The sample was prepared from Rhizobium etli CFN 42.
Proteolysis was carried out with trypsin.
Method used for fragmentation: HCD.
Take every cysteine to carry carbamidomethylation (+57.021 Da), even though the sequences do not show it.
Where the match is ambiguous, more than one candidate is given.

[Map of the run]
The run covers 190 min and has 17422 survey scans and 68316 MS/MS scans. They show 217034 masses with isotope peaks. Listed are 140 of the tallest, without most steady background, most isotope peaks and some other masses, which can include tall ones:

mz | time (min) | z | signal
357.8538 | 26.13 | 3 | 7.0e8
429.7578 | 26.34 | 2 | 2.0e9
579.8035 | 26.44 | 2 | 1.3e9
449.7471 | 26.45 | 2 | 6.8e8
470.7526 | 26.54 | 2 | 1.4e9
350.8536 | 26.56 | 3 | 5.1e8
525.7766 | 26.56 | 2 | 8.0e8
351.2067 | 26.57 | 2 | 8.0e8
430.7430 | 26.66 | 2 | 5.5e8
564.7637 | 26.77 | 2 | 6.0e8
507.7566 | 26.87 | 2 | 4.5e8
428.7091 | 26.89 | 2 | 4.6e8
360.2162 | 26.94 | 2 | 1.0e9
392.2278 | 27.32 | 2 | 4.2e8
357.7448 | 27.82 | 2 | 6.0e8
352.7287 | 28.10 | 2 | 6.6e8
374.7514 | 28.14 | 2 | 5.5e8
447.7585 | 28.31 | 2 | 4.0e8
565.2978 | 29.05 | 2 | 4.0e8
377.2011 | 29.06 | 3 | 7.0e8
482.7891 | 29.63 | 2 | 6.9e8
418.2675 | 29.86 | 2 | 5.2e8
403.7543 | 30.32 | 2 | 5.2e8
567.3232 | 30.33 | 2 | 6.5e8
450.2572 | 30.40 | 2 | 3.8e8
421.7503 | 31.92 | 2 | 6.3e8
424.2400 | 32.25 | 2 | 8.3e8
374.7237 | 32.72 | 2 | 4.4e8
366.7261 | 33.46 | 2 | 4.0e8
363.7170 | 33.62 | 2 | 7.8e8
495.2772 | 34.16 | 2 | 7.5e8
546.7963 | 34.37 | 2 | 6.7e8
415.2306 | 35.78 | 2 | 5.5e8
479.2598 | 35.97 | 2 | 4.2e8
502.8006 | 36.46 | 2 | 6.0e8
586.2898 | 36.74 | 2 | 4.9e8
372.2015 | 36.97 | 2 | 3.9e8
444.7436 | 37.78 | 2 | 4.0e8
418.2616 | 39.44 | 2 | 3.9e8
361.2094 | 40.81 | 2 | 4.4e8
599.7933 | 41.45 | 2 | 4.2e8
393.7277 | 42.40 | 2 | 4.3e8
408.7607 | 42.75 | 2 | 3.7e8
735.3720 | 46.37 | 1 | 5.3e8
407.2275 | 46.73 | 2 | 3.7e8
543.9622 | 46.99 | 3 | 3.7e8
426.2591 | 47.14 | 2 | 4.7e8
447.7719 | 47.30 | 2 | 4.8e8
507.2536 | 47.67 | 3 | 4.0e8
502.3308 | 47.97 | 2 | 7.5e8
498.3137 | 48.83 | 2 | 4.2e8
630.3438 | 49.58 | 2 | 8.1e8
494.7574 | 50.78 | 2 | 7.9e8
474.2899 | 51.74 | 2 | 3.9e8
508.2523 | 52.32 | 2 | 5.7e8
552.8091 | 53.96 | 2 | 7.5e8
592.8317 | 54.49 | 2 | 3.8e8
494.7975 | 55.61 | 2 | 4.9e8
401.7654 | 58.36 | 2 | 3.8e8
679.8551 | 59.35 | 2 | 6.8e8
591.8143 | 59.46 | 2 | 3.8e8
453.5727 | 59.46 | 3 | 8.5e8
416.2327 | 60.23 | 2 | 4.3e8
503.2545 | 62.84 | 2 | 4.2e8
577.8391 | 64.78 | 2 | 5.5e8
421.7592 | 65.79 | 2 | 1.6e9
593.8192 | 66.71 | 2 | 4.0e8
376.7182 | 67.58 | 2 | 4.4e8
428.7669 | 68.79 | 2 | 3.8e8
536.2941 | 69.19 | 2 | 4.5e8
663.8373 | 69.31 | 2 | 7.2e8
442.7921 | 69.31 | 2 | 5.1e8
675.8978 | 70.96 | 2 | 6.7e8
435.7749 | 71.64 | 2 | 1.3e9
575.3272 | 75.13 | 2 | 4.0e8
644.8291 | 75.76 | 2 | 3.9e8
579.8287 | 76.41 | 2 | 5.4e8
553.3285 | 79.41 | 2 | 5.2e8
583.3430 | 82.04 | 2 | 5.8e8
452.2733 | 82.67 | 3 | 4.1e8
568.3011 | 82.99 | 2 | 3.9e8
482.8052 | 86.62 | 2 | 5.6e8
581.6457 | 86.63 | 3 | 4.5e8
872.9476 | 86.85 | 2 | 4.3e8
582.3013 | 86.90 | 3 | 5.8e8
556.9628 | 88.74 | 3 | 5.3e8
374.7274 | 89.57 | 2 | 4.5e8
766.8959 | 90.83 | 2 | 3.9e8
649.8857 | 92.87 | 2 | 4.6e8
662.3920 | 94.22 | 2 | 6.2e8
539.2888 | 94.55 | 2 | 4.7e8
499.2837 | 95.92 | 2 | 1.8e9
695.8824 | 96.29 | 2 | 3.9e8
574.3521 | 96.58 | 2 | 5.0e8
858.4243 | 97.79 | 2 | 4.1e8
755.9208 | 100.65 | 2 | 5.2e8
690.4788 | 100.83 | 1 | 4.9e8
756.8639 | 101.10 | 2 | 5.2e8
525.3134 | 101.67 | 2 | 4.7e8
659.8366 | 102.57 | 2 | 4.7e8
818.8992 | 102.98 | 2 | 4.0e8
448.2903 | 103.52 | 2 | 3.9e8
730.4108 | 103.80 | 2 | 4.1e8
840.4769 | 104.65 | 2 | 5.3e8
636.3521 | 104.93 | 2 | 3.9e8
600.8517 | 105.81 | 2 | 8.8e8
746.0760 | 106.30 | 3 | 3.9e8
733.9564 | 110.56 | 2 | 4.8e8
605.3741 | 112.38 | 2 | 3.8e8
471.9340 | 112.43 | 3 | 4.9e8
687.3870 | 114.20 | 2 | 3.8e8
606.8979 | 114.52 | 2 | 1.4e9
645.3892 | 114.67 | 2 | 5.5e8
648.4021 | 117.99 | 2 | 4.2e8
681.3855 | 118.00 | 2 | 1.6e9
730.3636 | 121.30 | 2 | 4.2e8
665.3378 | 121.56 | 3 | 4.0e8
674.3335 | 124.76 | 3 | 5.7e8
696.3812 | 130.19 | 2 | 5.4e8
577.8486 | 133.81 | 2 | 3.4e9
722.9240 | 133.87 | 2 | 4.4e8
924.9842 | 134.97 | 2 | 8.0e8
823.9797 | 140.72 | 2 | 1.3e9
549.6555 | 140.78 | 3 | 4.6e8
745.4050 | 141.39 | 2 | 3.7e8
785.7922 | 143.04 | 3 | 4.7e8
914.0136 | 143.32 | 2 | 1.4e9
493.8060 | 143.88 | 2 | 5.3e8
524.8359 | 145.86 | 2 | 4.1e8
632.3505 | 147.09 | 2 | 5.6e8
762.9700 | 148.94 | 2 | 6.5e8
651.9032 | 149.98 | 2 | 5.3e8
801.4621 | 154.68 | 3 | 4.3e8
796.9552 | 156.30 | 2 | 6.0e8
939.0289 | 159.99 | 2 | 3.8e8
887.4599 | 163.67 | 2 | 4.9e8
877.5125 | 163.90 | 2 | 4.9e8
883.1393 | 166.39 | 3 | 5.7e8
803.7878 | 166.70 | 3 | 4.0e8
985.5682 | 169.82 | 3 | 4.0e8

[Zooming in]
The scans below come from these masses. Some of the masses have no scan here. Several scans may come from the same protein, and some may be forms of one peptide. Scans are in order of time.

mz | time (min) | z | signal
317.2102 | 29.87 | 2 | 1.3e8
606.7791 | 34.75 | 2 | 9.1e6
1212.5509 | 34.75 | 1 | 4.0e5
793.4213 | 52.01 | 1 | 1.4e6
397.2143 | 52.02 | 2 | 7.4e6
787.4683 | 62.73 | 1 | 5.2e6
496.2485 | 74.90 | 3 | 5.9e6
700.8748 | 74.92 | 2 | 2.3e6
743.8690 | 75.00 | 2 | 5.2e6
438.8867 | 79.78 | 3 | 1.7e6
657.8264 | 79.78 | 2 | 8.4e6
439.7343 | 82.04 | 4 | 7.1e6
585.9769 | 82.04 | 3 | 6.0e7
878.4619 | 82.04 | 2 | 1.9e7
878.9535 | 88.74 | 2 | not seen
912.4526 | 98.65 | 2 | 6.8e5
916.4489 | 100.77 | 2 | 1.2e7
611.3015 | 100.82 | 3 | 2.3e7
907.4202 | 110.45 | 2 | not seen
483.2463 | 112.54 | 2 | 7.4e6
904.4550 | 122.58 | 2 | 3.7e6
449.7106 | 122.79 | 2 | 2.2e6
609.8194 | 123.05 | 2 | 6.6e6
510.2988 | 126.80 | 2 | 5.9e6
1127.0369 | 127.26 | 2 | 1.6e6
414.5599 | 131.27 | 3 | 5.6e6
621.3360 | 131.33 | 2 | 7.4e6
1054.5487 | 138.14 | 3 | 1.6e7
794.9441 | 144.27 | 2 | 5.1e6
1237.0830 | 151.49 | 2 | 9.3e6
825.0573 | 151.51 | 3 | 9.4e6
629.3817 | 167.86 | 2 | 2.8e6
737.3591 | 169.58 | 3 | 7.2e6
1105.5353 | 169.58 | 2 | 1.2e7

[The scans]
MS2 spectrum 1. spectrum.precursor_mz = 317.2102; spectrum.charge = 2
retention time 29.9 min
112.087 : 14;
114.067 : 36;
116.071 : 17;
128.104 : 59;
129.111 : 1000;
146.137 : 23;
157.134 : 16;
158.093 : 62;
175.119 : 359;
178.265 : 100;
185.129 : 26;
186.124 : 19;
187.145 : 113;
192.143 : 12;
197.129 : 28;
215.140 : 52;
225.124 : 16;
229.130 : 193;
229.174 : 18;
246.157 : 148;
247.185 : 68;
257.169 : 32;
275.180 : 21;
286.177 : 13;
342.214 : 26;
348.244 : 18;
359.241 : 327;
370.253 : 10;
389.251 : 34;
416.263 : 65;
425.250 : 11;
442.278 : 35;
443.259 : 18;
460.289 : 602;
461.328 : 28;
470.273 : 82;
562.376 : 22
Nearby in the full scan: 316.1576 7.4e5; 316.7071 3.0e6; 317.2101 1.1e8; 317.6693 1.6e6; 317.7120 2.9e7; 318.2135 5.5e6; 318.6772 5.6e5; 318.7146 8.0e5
Proposed peptides: no reliable match

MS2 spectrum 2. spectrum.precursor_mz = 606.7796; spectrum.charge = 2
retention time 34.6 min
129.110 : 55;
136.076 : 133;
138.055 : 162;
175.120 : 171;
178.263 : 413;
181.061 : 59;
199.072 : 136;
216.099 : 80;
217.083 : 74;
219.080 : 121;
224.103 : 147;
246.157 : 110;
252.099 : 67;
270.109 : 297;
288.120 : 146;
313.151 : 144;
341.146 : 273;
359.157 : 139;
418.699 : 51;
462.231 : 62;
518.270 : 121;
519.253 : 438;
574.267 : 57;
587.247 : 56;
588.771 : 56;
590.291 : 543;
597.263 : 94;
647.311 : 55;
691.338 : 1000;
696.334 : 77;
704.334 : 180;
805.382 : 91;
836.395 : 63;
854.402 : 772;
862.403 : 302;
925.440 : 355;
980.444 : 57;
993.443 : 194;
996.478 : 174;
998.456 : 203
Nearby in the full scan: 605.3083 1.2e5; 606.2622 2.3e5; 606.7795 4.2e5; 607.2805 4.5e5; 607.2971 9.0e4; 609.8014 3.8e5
Proposed peptides:
1. ESAAYTAGSEAR | firm, 99%
Protein: Amidohydrolase protein (RHE_CH03761, Q2K3S6)
Ion assignments:
mz,ion
136.076,Y immonium
175.120,y1
199.072,b2-H2O
216.099,internal AGS
217.083,b2
246.157,y2
270.109,b3-H2O
288.120,b3
341.146,b4-H2O
359.157,b4
418.699,y8-H2O++
462.231,y4
519.253,y5
590.291,y6
691.338,y7
836.395,y8-H2O
854.402,y8
925.440,y9
996.478,y10
Apparently also in the isolation window: AM[+15.9949]MGTGEASGAGR, 2+, precursor 606.26. Ions: b2 219.080, y6 518.270, y7 647.311, y8 704.334, y9 805.382, y10 862.403, y11 993.443

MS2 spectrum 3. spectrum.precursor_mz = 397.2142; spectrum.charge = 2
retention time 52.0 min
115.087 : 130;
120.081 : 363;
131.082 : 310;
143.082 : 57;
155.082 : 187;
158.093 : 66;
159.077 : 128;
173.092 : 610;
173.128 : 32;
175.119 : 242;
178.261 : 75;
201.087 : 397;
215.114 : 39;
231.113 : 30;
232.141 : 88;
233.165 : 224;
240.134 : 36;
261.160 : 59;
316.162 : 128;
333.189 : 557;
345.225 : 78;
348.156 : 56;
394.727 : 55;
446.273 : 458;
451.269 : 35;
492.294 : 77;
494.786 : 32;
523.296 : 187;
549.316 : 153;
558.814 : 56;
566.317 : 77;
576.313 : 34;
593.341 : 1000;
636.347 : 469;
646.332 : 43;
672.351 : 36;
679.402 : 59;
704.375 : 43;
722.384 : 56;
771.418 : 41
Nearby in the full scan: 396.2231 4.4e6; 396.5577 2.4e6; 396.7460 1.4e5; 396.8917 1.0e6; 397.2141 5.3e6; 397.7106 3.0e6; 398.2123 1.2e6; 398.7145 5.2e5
Proposed peptides:
1. AEFITGR | firm, 99%
Protein: Hypothetical conserved protein (RHE_CH01280, Q2KAQ1)
Ion assignments:
mz,ion
120.081,F immonium
131.082,internal TG-CO
158.093,y1-NH3
159.077,internal TG
173.092,a2
175.119,y1
201.087,b2
215.114,y2-NH3
232.141,y2
233.165,internal FI-CO
261.160,internal FI
316.162,y3-NH3
333.189,y3
348.156,b3
446.273,y4
576.313,y5-NH3
593.341,y5
704.375,y6-H2O
722.384,y6

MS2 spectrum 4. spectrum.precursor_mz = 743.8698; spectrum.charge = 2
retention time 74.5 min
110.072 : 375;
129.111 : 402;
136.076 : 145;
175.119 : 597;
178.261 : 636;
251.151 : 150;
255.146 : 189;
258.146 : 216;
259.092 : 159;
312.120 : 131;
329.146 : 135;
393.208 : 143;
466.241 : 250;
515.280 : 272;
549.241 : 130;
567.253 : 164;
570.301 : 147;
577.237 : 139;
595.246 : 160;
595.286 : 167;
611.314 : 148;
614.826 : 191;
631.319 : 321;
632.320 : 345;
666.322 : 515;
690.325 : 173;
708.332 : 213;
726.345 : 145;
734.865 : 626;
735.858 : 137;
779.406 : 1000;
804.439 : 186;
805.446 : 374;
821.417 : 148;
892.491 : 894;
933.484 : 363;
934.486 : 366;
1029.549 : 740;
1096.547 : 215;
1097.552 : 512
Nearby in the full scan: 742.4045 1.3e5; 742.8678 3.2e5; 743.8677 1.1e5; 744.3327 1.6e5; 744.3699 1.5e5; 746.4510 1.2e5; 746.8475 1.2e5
Proposed peptides:
1. EEAQHLLAEYQR | firm, 99%
Protein: ATP synthase subunit b 1 (atpF1, Q2KBV8)
Ion assignments:
mz,ion
110.072,H immonium
136.076,Y immonium
175.119,y1
251.151,internal HL
259.092,b2
312.120,b3-H2O
329.146,internal EAQ
466.241,y3
515.280,y8++
567.253,a5
570.301,y9-H2O++
577.237,b5-H2O
595.246,b5
595.286,y4
614.826,y10++
666.322,y5
690.325,b6-H2O
708.332,b6
734.865,parent-H2O++
779.406,y6
821.417,b7
892.491,y7
1029.549,y8

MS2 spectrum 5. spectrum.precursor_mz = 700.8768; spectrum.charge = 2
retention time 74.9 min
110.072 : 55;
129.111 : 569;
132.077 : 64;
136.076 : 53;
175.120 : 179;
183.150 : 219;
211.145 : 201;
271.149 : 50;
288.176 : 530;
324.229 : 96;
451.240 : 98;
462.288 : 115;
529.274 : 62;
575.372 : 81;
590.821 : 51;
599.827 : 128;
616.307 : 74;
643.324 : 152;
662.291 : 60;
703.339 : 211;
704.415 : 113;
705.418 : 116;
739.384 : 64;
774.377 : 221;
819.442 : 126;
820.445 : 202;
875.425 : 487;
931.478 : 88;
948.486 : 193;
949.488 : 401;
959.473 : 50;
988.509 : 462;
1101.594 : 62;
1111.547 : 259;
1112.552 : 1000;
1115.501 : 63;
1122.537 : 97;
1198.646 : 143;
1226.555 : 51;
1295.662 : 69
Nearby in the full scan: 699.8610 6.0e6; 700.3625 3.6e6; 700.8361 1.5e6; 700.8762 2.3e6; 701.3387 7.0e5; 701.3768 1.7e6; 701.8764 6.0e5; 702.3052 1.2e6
Proposed peptides:
1. TTPILTASSPEGAR | firm, 99%
Protein: Aspartate--tRNA(Asp/Asn) ligase (aspS, Q2KA36)
Ion assignments:
mz,ion
175.120,y1
324.229,internal PIL
529.274,y5
590.821,y12-H2O++
599.827,y12++
616.307,y6
703.339,y7
774.377,y8
875.425,y9
988.509,y10
1101.594,y11
1198.646,y12

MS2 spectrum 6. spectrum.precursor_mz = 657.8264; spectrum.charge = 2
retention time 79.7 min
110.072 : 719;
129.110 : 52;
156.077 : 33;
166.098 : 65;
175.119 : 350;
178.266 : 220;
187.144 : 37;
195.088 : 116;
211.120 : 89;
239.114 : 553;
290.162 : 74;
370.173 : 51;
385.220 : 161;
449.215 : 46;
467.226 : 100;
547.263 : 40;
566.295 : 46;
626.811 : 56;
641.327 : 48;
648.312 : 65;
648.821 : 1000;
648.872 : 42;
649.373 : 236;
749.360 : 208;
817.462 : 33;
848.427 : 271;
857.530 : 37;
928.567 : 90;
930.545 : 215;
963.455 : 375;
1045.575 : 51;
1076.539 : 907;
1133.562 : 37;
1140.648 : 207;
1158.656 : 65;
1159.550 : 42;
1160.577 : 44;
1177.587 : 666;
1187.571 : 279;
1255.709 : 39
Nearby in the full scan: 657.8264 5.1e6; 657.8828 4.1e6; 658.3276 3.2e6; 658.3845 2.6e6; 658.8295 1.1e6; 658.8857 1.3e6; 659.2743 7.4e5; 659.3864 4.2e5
Proposed peptides:
1. HTLDVTTWGER | firm, 99%
Protein: Riboflavin synthase (ribE, Q2KA22)
Ion assignments:
mz,ion
110.072,H immonium
175.119,y1
211.120,a2
239.114,b2
449.215,b4-H2O
467.226,b4
547.263,y4
566.295,b5
648.312,y5
648.821,parent-H2O++
749.360,y6
848.427,y7
963.455,y8
1076.539,y9
1177.587,y10

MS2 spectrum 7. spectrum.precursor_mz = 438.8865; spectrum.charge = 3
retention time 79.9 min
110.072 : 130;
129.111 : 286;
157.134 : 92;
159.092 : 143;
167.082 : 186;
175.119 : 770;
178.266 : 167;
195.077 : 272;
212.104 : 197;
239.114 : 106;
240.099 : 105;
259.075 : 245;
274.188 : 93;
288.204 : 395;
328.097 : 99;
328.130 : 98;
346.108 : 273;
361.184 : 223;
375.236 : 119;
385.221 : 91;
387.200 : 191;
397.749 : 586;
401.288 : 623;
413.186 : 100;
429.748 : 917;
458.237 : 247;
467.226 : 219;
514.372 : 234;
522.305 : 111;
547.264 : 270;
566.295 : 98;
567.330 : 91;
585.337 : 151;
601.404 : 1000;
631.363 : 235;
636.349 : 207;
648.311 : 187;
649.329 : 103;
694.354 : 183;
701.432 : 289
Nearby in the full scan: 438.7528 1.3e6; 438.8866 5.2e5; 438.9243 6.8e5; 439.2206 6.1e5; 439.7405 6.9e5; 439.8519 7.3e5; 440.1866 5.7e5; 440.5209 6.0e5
The same neutral mass as scan 6, at another charge and at about the same time. The peaks in common include that scan's b2, b4, b5, y1, y4 and y5.
Proposed peptides:
1. HTLDVTTWGER | firm, 99%
Protein: Riboflavin synthase (ribE, Q2KA22)
Ion assignments:
mz,ion
110.072,H immonium
159.092,W immonium
175.119,y1
239.114,b2
361.184,y3
467.226,b4
547.264,y4
566.295,b5
648.311,y5
649.329,b6-H2O

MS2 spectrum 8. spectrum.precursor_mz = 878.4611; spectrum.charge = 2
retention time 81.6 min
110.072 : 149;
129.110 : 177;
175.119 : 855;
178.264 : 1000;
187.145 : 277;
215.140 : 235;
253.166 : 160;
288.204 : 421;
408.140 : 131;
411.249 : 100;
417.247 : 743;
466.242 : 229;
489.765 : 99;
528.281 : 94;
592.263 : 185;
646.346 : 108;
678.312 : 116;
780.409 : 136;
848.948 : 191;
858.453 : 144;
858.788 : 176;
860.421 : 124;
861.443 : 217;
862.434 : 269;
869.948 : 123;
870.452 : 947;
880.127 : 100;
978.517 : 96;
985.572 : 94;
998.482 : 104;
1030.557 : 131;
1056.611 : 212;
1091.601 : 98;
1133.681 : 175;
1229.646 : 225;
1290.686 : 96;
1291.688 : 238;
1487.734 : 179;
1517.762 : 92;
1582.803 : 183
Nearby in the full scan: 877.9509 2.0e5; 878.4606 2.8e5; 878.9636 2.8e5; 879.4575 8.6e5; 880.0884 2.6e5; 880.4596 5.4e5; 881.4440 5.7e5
Compared with scan 4, this peptide measures about 269.18 Da heavier. Recurring here: that scan's y1 and y3. Shifted by that mass: that scan's b2 to 528.281 (b4 here).
Proposed peptides:
1. LREEAQHLLAEYQR | tentative, 60%
Protein: ATP synthase subunit b 1 (atpF1, Q2KBV8), if the peptide is right
Ion assignments:
mz,ion
110.072,H immonium
175.119,y1
253.166,b2-NH3
466.242,y3
528.281,b4
869.948,parent-NH3++
1290.686,b11

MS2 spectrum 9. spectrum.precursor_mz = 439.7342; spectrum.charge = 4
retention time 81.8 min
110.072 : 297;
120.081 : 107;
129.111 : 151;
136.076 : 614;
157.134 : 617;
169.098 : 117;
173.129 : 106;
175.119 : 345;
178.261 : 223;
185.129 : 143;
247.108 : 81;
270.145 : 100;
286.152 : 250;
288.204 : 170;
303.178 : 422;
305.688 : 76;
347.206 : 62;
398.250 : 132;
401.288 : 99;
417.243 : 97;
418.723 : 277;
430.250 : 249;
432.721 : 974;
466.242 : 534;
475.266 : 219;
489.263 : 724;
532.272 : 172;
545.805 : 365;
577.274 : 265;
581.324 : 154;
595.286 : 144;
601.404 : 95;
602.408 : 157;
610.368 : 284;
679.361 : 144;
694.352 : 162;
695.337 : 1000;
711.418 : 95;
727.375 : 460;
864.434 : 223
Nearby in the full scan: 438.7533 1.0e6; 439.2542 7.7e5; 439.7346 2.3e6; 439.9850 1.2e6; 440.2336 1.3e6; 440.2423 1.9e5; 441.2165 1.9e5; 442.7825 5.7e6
Relative to scan 4, this peptide measures about 269.18 Da heavier. The peaks in common include that scan's y1, y3 and y4. Shifted by that mass: that scan's b5 to 864.434 (b7 here).
Proposed peptides:
1. LREEAQHLLAEYQR | firm, 99%
Protein: ATP synthase subunit b 1 (atpF1, Q2KBV8)
Ion assignments:
mz,ion
110.072,H immonium
136.076,Y immonium
157.134,internal LA-CO
175.119,y1
185.129,internal LA
286.152,y2-NH3
303.178,y2
432.721,b7++
466.242,y3
489.263,b8++
545.805,b9++
577.274,y4-H2O
581.324,b10++
595.286,y4
727.375,b6
864.434,b7

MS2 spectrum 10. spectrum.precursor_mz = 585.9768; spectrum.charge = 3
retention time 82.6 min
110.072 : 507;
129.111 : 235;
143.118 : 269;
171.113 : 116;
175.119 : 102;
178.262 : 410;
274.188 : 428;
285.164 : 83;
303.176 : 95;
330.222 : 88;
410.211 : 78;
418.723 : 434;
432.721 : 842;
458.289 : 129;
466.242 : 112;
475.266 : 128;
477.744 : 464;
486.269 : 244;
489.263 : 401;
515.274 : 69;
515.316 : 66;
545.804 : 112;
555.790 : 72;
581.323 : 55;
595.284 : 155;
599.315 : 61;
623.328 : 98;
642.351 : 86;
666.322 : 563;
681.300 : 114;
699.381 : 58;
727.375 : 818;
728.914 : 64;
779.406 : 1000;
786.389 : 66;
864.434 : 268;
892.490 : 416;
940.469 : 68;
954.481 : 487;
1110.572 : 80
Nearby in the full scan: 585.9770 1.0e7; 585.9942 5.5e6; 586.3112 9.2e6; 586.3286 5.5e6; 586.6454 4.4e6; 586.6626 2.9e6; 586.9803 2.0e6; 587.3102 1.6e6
The same neutral mass as scan 9, in a different charge state. Shared peaks include scan 9's b7++, b8++, b9++, b10++, y1, y2, y3 and y4.
Proposed peptides:
1. LREEAQHLLAEYQR | firm, 99%
Protein: ATP synthase subunit b 1 (atpF1, Q2KBV8)
Ion assignments:
mz,ion
110.072,H immonium
175.119,y1
303.176,y2
432.721,b7++
466.242,y3
489.263,b8++
515.274,y8++
545.804,b9++
581.323,b10++
595.284,y4
599.315,b5
666.322,y5
699.381,a6
727.375,b6
779.406,y6
864.434,b7
892.490,y7

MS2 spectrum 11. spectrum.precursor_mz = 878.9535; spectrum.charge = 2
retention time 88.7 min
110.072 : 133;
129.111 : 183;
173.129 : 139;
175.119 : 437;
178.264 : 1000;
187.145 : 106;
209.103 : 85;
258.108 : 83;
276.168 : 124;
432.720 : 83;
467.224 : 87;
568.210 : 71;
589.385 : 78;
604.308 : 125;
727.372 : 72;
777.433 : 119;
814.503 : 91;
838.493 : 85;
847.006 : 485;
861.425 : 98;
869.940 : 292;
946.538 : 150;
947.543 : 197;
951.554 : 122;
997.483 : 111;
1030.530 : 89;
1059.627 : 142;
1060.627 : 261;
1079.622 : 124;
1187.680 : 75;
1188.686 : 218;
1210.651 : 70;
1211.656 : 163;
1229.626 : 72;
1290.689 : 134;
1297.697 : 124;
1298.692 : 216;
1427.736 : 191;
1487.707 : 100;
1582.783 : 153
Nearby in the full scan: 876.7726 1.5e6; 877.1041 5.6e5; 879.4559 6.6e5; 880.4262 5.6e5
Against scan 10, this peptide measures about 0.98 Da heavier. Recurring here: that scan's b6, b7++ and y1. Moved by the same mass: scan 10's y3 to 467.224.
Proposed peptides:
1. LREEAQHLLAEYQ[+0.9840]R | good, 85%
Protein: ATP synthase subunit b 1 (atpF1, Q2KBV8)
Ion assignments:
mz,ion
110.072,H immonium
175.119,y1
432.720,b7++
467.224,y3
727.372,b6
869.940,parent-H2O++
1030.530,y8
1229.626,y10
1290.689,b11
1487.707,y12
1582.783,b13

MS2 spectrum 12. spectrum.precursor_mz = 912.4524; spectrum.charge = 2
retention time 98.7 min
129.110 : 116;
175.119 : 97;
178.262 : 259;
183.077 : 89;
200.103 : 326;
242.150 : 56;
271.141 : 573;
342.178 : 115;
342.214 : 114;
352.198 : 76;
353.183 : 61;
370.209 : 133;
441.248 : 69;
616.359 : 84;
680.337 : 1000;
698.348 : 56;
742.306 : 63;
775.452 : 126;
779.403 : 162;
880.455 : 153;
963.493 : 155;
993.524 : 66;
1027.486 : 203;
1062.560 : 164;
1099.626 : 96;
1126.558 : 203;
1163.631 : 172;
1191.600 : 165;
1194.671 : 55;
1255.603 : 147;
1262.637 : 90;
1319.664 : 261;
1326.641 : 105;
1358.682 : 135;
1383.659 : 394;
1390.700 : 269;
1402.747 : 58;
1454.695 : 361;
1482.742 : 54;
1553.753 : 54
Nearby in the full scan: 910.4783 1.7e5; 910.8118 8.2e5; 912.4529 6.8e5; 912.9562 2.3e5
Proposed peptides:
1. AQAVAGAEVM[+15.9949]TVPSSFSR | firm, 99%
Protein: Amidohydrolase protein (RHE_CH03761, Q2K3S6)
Ion assignments:
mz,ion
175.119,y1
183.077,b2-NH3
200.103,b2
242.150,internal AVA
271.141,b3
342.214,a4
352.198,b4-H2O
353.183,b4-NH3
370.209,b4
441.248,b5
680.337,y6
698.348,b8
779.403,y7
880.455,y8
963.493,y9-CH4SO
1027.486,y9
1062.560,y10-CH4SO
1126.558,y10
1191.600,y11-CH4SO
1255.603,y11
1262.637,y12-CH4SO
1319.664,y13-CH4SO
1326.641,y12
1383.659,y13
1390.700,y14-CH4SO
1454.695,y14
1553.753,y15

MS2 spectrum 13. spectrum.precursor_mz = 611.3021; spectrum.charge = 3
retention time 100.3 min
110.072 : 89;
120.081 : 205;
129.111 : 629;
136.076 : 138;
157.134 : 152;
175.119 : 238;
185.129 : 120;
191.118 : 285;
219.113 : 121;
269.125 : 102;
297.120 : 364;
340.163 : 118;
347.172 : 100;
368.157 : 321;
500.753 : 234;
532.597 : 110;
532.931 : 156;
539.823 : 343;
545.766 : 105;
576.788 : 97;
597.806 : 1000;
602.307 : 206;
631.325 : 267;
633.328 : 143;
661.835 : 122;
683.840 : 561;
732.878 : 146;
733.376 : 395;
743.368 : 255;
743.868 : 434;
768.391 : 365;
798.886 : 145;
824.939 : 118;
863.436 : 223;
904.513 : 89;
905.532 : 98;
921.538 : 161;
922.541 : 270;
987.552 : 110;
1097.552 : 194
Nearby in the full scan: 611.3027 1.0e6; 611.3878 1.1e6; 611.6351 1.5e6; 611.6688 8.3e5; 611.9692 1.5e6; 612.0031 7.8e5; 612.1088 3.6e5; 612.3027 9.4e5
Proposed peptides:
1. AFQYGAPPHGGAAFGIDR | firm, 99%
Protein: Aspartate--tRNA(Asp/Asn) ligase (aspS, Q2KA36)
Ion assignments:
mz,ion
110.072,H immonium
120.081,F immonium
136.076,Y immonium
175.119,y1
191.118,a2
219.113,b2
347.172,b3
500.753,y10++
597.806,y12++
633.328,y13++
661.835,y14++
743.368,y15++
743.868,y15++ M+1
798.886,y16-NH3++
863.436,y9
1097.552,y11

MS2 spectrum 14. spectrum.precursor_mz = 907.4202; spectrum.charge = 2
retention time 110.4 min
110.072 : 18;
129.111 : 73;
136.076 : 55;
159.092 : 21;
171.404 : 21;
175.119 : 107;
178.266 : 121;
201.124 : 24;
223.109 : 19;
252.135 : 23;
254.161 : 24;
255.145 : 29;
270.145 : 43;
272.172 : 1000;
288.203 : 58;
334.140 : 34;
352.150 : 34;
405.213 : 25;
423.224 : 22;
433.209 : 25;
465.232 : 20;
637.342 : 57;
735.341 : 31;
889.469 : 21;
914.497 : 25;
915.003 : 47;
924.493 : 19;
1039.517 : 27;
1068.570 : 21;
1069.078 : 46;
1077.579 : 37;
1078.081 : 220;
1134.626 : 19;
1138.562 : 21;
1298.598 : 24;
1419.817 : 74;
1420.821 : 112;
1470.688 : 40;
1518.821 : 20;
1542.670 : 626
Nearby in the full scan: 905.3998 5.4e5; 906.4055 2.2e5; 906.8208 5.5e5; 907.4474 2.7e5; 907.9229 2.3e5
Proposed peptides:
1. YFQIAPCFRDEDPR | tentative, 60%
Protein: Aspartate--tRNA(Asp/Asn) ligase (aspS, Q2KA36), if the peptide is right
Ion assignments:
mz,ion
136.076,Y immonium
175.119,y1
254.161,y2-H2O
255.145,y2-NH3
272.172,y2
1298.598,b10
1542.670,b12

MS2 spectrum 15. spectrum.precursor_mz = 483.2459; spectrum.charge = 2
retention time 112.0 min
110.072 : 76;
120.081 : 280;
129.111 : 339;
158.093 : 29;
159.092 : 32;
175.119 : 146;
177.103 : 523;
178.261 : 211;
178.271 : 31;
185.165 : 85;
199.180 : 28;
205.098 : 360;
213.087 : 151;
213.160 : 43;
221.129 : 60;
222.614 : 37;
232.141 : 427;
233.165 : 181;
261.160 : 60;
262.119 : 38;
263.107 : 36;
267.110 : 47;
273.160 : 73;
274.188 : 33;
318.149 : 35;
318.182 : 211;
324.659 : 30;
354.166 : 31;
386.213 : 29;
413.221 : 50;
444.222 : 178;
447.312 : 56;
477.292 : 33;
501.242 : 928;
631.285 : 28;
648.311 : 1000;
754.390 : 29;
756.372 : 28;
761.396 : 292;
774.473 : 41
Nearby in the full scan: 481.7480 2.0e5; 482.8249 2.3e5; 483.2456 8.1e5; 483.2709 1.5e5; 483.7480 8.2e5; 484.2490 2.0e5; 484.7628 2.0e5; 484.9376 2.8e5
Proposed peptides:
1. GFLFGPDGR | firm, 99%
Protein: Amidohydrolase protein (RHE_CH03761, Q2K3S6)
Ion assignments:
mz,ion
120.081,F immonium
158.093,y1-NH3
175.119,y1
177.103,a2
205.098,b2
213.087,internal PD
222.614,y4++
232.141,y2
233.165,internal FL-CO
261.160,internal FL
318.182,b3
324.659,y6++
444.222,y4
501.242,y5
631.285,y6-NH3
648.311,y6
761.396,y7

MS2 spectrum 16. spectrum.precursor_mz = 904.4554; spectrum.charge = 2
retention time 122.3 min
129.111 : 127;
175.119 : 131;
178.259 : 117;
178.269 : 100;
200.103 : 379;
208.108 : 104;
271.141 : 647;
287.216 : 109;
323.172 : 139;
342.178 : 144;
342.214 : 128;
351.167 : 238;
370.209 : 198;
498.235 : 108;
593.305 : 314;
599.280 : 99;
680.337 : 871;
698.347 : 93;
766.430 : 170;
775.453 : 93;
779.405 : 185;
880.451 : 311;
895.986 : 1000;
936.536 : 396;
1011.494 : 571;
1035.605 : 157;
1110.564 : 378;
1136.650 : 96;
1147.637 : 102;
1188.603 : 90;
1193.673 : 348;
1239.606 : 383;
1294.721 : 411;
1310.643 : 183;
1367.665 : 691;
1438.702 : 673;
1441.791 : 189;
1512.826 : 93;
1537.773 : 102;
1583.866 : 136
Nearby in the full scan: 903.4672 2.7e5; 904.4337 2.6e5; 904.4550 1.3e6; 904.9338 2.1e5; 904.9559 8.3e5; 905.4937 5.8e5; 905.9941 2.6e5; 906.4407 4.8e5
Relative to scan 12, this peptide measures about 15.99 Da lighter. The peaks in common include scan 12's b2, b3, b4, b8, y1, y6, y7 and y8. Shifted by that mass: that scan's y9 to 1011.494, y10 to 1110.564, y11 to 1239.606, y12 to 1310.643, y13 to 1367.665.
Proposed peptides:
1. AQAVAGAEVMTVPSSFSR | firm, 99%
Protein: Amidohydrolase protein (RHE_CH03761, Q2K3S6)
Ion assignments:
mz,ion
175.119,y1
200.103,b2
271.141,b3
342.214,a4
370.209,b4
680.337,y6
698.347,b8
779.405,y7
880.451,y8
1011.494,y9
1110.564,y10
1239.606,y11
1310.643,y12
1367.665,y13
1438.702,y14
1537.773,y15

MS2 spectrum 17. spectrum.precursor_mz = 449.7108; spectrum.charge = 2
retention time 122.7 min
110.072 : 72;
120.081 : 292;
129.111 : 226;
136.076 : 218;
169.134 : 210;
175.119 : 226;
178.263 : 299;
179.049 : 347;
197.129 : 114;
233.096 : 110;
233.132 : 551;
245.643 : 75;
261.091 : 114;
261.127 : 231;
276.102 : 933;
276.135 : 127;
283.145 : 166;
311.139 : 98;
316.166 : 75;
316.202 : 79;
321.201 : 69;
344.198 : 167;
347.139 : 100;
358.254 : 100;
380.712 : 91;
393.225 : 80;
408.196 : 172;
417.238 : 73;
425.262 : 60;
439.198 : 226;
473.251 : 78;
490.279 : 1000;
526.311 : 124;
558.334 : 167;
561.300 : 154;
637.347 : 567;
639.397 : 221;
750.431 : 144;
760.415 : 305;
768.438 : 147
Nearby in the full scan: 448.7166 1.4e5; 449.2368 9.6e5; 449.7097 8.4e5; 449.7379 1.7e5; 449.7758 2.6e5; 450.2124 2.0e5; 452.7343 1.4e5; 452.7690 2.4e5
Proposed peptides:
1. YFQIAPC | good, 95%
Protein: Aspartate--tRNA(Asp/Asn) ligase (aspS, Q2KA36)
Ion assignments:
mz,ion
120.081,F immonium
136.076,Y immonium
179.049,y1
276.102,y2
283.145,a2
311.139,b2
347.139,y3
439.198,b3

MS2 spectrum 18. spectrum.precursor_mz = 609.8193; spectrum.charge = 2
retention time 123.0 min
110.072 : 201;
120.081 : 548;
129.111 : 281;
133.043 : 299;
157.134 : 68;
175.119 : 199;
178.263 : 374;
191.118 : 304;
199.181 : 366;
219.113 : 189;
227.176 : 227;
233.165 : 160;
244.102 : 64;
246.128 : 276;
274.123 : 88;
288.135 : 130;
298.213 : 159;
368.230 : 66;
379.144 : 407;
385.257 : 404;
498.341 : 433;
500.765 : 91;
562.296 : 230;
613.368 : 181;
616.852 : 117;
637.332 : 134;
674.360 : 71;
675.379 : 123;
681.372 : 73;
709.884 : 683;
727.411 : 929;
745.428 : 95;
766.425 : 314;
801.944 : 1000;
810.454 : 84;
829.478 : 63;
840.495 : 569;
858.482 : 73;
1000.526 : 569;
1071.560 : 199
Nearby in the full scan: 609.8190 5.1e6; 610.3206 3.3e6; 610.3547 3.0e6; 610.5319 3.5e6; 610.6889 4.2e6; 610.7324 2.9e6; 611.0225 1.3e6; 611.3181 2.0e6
Proposed peptides:
1. FACINDLPIR | firm, 99%
Protein: Hypothetical conserved protein (RHE_CH01280, Q2KAQ1)
Ion assignments:
mz,ion
120.081,F immonium
133.043,C(cam) immonium
175.119,y1
191.118,a2
219.113,b2
246.128,internal CI-CO
274.123,internal CI
368.230,y3-NH3
379.144,b3
385.257,y3
498.341,y4
500.765,y8++
613.368,y5
727.411,y6
840.495,y7
1000.526,y8
1071.560,y9

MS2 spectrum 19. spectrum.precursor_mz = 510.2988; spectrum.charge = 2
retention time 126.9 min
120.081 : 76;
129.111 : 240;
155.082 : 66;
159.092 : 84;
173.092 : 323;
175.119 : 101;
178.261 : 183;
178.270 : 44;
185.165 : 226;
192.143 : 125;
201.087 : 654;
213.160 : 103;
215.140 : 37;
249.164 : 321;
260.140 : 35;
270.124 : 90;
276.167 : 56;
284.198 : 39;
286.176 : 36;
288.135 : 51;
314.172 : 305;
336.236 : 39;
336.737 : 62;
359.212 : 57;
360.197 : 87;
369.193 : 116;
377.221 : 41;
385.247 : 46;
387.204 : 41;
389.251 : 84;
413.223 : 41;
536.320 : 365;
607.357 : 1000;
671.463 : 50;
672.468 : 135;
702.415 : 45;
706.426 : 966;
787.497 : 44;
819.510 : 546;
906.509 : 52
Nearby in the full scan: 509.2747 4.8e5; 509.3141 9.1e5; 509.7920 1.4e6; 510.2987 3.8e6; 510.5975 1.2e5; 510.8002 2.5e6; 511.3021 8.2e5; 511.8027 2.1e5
Proposed peptides:
1. AEIVAFLTR | firm, 99%
Protein: Hypothetical conserved protein (RHE_CH01280, Q2KAQ1)
Ion assignments:
mz,ion
120.081,F immonium
173.092,a2
175.119,y1
185.165,internal IV-CO
201.087,b2
213.160,internal IV
215.140,internal LT
276.167,y2
284.198,internal IVA
286.176,a3
314.172,b3
389.251,y3
536.320,y4
607.357,y5
706.426,y6
819.510,y7

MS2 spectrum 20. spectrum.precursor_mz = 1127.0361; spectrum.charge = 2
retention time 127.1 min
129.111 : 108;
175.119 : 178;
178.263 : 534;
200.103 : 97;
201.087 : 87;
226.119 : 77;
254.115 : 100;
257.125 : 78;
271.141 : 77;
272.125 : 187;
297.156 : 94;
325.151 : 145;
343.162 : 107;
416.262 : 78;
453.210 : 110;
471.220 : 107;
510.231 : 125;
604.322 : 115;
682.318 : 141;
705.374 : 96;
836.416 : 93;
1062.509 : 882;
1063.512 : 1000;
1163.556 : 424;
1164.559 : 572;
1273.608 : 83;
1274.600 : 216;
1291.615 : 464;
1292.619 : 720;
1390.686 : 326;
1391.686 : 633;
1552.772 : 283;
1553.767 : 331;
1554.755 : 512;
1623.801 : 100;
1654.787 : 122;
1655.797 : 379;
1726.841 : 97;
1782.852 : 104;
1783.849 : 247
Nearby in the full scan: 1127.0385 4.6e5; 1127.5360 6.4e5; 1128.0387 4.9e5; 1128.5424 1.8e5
Proposed peptides:
1. EAAAQGATYVQTPEMTGMLQR | firm, 99%
Protein: Amidohydrolase protein (RHE_CH03761, Q2K3S6)
Ion assignments:
mz,ion
175.119,y1
200.103,internal AQ
201.087,b2
254.115,b3-H2O
257.125,internal AQG
271.141,internal AAQ
272.125,b3
325.151,b4-H2O
343.162,b4
416.262,y3
453.210,b5-H2O
471.220,b5
510.231,b6-H2O
604.322,y5
682.318,b8-H2O
705.374,y6
836.416,y7
1062.509,y9
1063.512,y9 M+1
1163.556,y10
1164.559,y10 M+1
1273.608,y11-H2O
1274.600,y11-NH3
1291.615,y11
1292.619,y11 M+1
1390.686,y12
1654.787,y14
1782.852,y16

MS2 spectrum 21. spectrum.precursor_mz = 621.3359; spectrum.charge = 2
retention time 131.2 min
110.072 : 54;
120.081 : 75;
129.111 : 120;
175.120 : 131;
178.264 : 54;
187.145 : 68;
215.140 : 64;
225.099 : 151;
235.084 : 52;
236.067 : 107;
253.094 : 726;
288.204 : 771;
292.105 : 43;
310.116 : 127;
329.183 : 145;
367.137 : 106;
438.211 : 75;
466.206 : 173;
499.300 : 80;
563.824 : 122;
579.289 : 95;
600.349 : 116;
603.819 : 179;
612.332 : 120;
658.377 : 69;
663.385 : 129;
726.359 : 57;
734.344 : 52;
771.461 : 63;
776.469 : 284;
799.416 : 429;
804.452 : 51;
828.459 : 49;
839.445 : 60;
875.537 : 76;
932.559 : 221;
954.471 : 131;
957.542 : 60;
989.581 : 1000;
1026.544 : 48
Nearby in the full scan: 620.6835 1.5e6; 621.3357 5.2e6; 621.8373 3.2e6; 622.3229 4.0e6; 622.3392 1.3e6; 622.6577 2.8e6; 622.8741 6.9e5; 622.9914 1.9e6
Proposed peptides:
1. DHGGVLFIDLR | firm, 99%
Protein: Aspartate--tRNA(Asp/Asn) ligase (aspS, Q2KA36)
Ion assignments:
mz,ion
110.072,H immonium
120.081,F immonium
175.120,y1
225.099,a2
235.084,b2-H2O
253.094,b2
288.204,y2
292.105,b3-H2O
310.116,b3
367.137,b4
438.211,a5
466.206,b5
563.824,y10++
579.289,b6
612.332,parent-H2O++
663.385,y5
726.359,b7
776.469,y6
839.445,b8
875.537,y7
932.559,y8
954.471,b9
989.581,y9

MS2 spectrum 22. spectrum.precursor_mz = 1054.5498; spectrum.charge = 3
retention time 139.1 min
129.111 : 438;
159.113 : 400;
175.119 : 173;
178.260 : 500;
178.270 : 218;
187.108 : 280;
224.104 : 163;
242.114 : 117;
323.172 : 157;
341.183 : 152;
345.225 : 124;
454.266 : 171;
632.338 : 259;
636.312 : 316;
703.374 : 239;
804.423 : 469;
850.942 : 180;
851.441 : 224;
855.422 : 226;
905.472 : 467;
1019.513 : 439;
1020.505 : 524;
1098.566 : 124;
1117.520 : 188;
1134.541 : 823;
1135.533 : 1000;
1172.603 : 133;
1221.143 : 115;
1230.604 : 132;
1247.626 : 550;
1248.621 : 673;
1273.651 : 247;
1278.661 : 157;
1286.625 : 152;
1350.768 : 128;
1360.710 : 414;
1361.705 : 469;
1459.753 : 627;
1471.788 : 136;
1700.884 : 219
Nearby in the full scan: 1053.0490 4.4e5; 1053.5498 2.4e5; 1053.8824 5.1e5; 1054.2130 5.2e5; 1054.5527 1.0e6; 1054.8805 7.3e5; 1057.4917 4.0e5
Proposed peptides: unassigned

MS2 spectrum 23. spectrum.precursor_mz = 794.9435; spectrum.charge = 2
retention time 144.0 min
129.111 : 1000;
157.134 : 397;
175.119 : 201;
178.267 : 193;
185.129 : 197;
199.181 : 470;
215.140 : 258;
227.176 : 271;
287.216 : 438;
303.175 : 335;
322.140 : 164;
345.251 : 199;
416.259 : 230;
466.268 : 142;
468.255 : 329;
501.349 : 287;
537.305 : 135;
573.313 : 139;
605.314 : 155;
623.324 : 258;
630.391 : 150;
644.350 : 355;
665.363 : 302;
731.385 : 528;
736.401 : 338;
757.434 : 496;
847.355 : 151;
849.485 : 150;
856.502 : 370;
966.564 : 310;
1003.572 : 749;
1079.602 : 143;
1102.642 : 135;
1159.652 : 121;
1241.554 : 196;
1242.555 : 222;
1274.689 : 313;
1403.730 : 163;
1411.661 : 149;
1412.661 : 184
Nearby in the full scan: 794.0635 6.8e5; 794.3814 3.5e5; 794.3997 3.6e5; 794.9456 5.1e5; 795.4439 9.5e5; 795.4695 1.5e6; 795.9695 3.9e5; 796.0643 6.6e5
Proposed peptides:
1. AIEN[+0.9840]GVFVIAAAQAGR isolated at M+1 | fair, 65%
2. AIENGVFVIAAAQAGR isolated at M+2 | speculative, 25%
Protein: Amidohydrolase protein (RHE_CH03761, Q2K3S6)
Ion assignments for the first candidate:
mz,ion
157.134,a2
175.119,y1
185.129,b2
303.175,y3
573.313,y6
644.350,y7
757.434,y8
856.502,y9
1003.572,y10
1102.642,y11
1159.652,y12
1274.689,y13
1403.730,y14

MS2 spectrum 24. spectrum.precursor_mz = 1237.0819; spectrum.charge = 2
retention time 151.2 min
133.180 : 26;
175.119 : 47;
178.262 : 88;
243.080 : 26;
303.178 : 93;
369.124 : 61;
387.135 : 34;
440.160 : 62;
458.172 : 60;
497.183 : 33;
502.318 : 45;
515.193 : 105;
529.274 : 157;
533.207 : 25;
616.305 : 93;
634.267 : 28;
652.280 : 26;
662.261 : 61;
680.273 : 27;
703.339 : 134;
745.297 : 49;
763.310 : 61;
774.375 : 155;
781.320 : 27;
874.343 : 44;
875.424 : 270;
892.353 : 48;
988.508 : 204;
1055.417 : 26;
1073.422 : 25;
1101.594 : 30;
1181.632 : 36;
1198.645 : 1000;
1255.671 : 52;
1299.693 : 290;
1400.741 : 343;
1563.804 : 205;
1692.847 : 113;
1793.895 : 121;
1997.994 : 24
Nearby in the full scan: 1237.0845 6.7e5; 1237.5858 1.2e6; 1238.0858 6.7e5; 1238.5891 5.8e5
Compared with scan 5, the neutral mass is about 1072.41 Da heavier. The peaks in common include scan 5's y5, y6, y7, y8, y9, y10, y11 and y12.
Proposed peptides:
1. EMGSAGFTEYTTPILTASSPEGAR | firm, 99%
Protein: Aspartate--tRNA(Asp/Asn) ligase (aspS, Q2KA36)
Ion assignments:
mz,ion
175.119,y1
243.080,b2-H2O
303.178,y3
387.135,b4-H2O
458.172,b5-H2O
515.193,b6-H2O
529.274,y5
533.207,b6
616.305,y6
652.280,a7
662.261,b7-H2O
680.273,b7
703.339,y7
763.310,b8-H2O
774.375,y8
781.320,b8
875.424,y9
892.353,b9-H2O
988.508,y10
1055.417,b10-H2O
1073.422,b10
1101.594,y11
1198.645,y12
1299.693,y13
1400.741,y14
1563.804,y15
1692.847,y16
1793.895,y17
1997.994,y19

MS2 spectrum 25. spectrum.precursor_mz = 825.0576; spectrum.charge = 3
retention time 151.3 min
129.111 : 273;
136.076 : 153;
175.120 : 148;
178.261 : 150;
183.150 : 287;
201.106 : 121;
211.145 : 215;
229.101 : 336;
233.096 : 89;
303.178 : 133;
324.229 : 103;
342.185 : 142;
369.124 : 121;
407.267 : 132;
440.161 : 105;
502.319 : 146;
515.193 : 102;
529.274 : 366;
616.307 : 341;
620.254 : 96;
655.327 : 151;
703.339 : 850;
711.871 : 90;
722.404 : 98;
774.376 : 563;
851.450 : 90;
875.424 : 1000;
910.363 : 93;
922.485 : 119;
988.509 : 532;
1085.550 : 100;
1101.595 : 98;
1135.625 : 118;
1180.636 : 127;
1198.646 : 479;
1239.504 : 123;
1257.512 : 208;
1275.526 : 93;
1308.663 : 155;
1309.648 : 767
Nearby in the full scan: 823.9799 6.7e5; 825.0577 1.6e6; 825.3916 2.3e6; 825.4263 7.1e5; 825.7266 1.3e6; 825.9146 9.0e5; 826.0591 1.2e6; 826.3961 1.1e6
Same neutral mass as scan 24, at another charge and at about the same time. Shared peaks include scan 24's y5, y6, y7, y8, y9, y10, y11 and y12.
Proposed peptides:
1. EMGSAGFTEYTTPILTASSPEGAR | good, 90%
Protein: Aspartate--tRNA(Asp/Asn) ligase (aspS, Q2KA36)
Ion assignments:
mz,ion
136.076,Y immonium
175.120,y1
183.150,internal PI-CO
211.145,internal PI
233.096,a2
303.178,y3
324.229,internal PIL
515.193,b6-H2O
529.274,y5
616.307,y6
703.339,y7
774.376,y8
875.424,y9
910.363,b9
988.509,y10
1101.595,y11
1180.636,y12-H2O
1198.646,y12
1257.512,b12-H2O
1275.526,b12

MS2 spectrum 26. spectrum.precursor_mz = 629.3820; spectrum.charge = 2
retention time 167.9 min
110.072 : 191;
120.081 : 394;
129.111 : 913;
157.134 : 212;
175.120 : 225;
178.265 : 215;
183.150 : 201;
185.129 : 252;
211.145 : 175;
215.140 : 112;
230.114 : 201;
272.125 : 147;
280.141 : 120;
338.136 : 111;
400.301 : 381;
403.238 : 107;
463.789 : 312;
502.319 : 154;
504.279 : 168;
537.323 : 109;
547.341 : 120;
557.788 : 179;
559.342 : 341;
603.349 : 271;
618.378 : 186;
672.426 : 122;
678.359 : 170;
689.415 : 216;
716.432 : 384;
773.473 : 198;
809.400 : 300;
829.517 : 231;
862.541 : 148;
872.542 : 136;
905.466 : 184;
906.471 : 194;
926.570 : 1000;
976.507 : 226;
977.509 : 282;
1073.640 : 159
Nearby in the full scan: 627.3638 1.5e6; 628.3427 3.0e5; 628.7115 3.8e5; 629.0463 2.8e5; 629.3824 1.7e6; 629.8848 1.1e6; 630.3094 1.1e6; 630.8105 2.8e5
Proposed peptides:
1. ALFPLLVTVER | firm, 99%
Protein: Probable transcriptional regulator protein, MarR family (RHE_CH02035, Q2K8L7)
Ion assignments:
mz,ion
120.081,F immonium
157.134,a2
175.120,y1
185.129,b2
463.789,y8++
504.279,y4
537.323,y9++
603.349,y5
716.432,y6
829.517,y7
926.570,y8
1073.640,y9

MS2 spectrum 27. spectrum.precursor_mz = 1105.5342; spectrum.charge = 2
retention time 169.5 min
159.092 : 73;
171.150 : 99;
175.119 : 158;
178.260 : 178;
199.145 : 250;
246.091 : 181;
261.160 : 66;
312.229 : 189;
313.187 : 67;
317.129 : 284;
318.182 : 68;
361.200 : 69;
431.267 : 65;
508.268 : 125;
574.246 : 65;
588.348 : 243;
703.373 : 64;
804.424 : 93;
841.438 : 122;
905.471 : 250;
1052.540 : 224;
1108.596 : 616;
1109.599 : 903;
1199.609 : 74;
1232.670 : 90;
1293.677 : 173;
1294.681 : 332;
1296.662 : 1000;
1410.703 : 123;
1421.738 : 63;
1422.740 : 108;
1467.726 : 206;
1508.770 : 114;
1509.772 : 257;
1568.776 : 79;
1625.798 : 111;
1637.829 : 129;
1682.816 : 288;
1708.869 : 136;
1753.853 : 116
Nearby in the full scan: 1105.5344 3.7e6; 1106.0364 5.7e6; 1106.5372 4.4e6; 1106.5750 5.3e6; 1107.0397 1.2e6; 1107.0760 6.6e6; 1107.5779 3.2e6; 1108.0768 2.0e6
Proposed peptides:
1. MNAWAQSQGQPGLGYIFWR | firm, 99%
Protein: Aspartate--tRNA(Asp/Asn) ligase (aspS, Q2KA36)
Ion assignments:
mz,ion
159.092,W immonium
175.119,y1
246.091,b2
317.129,b3
361.200,y2
508.268,y3
574.246,b5
841.438,y6
1108.596,y9
1293.677,y11
1421.738,y12
1422.740,y12 M+1
1508.770,y13

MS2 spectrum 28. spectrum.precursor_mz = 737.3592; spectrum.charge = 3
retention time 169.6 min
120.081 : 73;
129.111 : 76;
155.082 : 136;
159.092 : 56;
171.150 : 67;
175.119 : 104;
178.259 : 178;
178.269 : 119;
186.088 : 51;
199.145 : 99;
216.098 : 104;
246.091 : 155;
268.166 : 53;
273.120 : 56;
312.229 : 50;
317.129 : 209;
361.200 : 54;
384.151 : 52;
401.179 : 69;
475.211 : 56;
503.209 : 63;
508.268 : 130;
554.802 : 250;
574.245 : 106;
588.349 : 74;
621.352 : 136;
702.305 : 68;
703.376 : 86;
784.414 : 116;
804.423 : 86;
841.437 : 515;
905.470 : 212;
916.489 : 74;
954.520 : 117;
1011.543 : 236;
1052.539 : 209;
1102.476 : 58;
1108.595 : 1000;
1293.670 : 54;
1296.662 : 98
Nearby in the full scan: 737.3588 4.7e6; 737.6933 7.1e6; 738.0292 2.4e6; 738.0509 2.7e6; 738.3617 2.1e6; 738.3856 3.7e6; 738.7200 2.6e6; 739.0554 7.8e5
Same neutral mass as scan 27, in a different charge state and at about the same time. The peaks in common include scan 27's b3, b5, y1, y2, y3, y6, y9 and y11.
Proposed peptides:
1. MNAWAQSQGQPGLGYIFWR | firm, 99%
Protein: Aspartate--tRNA(Asp/Asn) ligase (aspS, Q2KA36)
Ion assignments:
mz,ion
120.081,F immonium
155.082,internal PG
159.092,W immonium
175.119,y1
186.088,internal NA
216.098,internal QS
246.091,b2
268.166,internal PGL
273.120,internal SQG
317.129,b3
361.200,y2
401.179,internal QSQG
475.211,a4
503.209,b4
508.268,y3
554.802,y9++
574.245,b5
621.352,y4
702.305,b6
784.414,y5
841.437,y6
954.520,y7
1011.543,y8
1102.476,b10
1108.595,y9
1293.670,y11
Apparently also in the isolation window: VVIFAGGTGNPFFTTDSAAALR, 3+, precursor 738.05. Ions: b2 199.145, b3 312.229, y6 588.349, y7 703.376, y8 804.423, y9 905.470, b10 916.489, y10 1052.539, y12 1296.662

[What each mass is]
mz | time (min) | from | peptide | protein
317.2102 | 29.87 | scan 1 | no label | -
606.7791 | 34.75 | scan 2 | ESAAYTAGSEAR | Amidohydrolase protein (Q2K3S6)
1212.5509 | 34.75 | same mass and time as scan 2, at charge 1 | ESAAYTAGSEAR | Amidohydrolase protein (Q2K3S6)
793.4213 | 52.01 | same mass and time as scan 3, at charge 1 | AEFITGR | Hypothetical conserved protein (Q2KAQ1)
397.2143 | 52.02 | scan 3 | AEFITGR | Hypothetical conserved protein (Q2KAQ1)
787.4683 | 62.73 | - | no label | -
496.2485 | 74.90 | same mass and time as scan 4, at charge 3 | EEAQHLLAEYQR | atpF1
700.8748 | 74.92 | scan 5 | TTPILTASSPEGAR | aspS
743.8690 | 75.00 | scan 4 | EEAQHLLAEYQR | atpF1
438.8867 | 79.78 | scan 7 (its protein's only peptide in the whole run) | HTLDVTTWGER | ribE (rests on one peptide)
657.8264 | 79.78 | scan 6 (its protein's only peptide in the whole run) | HTLDVTTWGER | ribE (rests on one peptide)
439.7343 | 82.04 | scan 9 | LREEAQHLLAEYQR | atpF1
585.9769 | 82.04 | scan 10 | LREEAQHLLAEYQR | atpF1
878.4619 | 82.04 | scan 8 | LREEAQHLLAEYQR (uncertain) | atpF1, if the peptide is right
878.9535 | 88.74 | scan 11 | LREEAQHLLAEYQ[+0.9840]R | atpF1
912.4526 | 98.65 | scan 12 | AQAVAGAEVM[+15.9949]TVPSSFSR | Amidohydrolase protein (Q2K3S6)
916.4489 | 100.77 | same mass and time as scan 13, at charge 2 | AFQYGAPPHGGAAFGIDR | aspS
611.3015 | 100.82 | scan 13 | AFQYGAPPHGGAAFGIDR | aspS
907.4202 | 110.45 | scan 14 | YFQIAPCFRDEDPR (uncertain) | aspS, if the peptide is right
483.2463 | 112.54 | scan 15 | GFLFGPDGR | Amidohydrolase protein (Q2K3S6)
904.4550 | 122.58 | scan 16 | AQAVAGAEVMTVPSSFSR | Amidohydrolase protein (Q2K3S6)
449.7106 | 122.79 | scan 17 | YFQIAPC | aspS
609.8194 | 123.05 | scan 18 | FACINDLPIR | Hypothetical conserved protein (Q2KAQ1)
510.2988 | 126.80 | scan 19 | AEIVAFLTR | Hypothetical conserved protein (Q2KAQ1)
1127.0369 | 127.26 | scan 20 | EAAAQGATYVQTPEMTGMLQR | Amidohydrolase protein (Q2K3S6)
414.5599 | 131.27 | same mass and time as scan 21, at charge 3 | DHGGVLFIDLR | aspS
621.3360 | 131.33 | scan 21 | DHGGVLFIDLR | aspS
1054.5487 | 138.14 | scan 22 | no label | -
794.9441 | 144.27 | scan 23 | AIEN[+0.9840]GVFVIAAAQAGR isolated at M+1 (uncertain) | Amidohydrolase protein (Q2K3S6)
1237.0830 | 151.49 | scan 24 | EMGSAGFTEYTTPILTASSPEGAR | aspS
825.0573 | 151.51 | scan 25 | EMGSAGFTEYTTPILTASSPEGAR | aspS
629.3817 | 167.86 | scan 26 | ALFPLLVTVER | Probable transcriptional regulator protein, MarR family (Q2K8L7)
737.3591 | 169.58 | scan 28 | MNAWAQSQGQPGLGYIFWR | aspS
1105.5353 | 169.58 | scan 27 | MNAWAQSQGQPGLGYIFWR | aspS

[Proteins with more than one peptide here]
- Scans 2, 12, 15, 16, 20 and 23: 5 peptides of Amidohydrolase protein (RHE_CH03761, Q2K3S6). These scans cover residues 29-49, 99-107, 130-141, 166-183 and 198-213 of its 285 residues.
- Scans 3, 18 and 19: 3 peptides of Hypothetical conserved protein (RHE_CH01280, Q2KAQ1). These scans cover residues 46-61 and 119-128 of its 153 residues.
- Scans 4, 9, 10 and 11: 2 peptides of ATP synthase subunit b 1 (atpF1, Q2KBV8). These scans cover residues 52-65 of its 163 residues. Scan 8 may belong here too.
- Scans 5, 13, 17, 21, 24, 25, 27 and 28: 6 peptides of Aspartate--tRNA(Asp/Asn) ligase (aspS, Q2KA36). These scans cover residues 38-48, 161-184, 219-225, 349-367 and 532-549 of its 602 residues. Scan 14 may belong here too.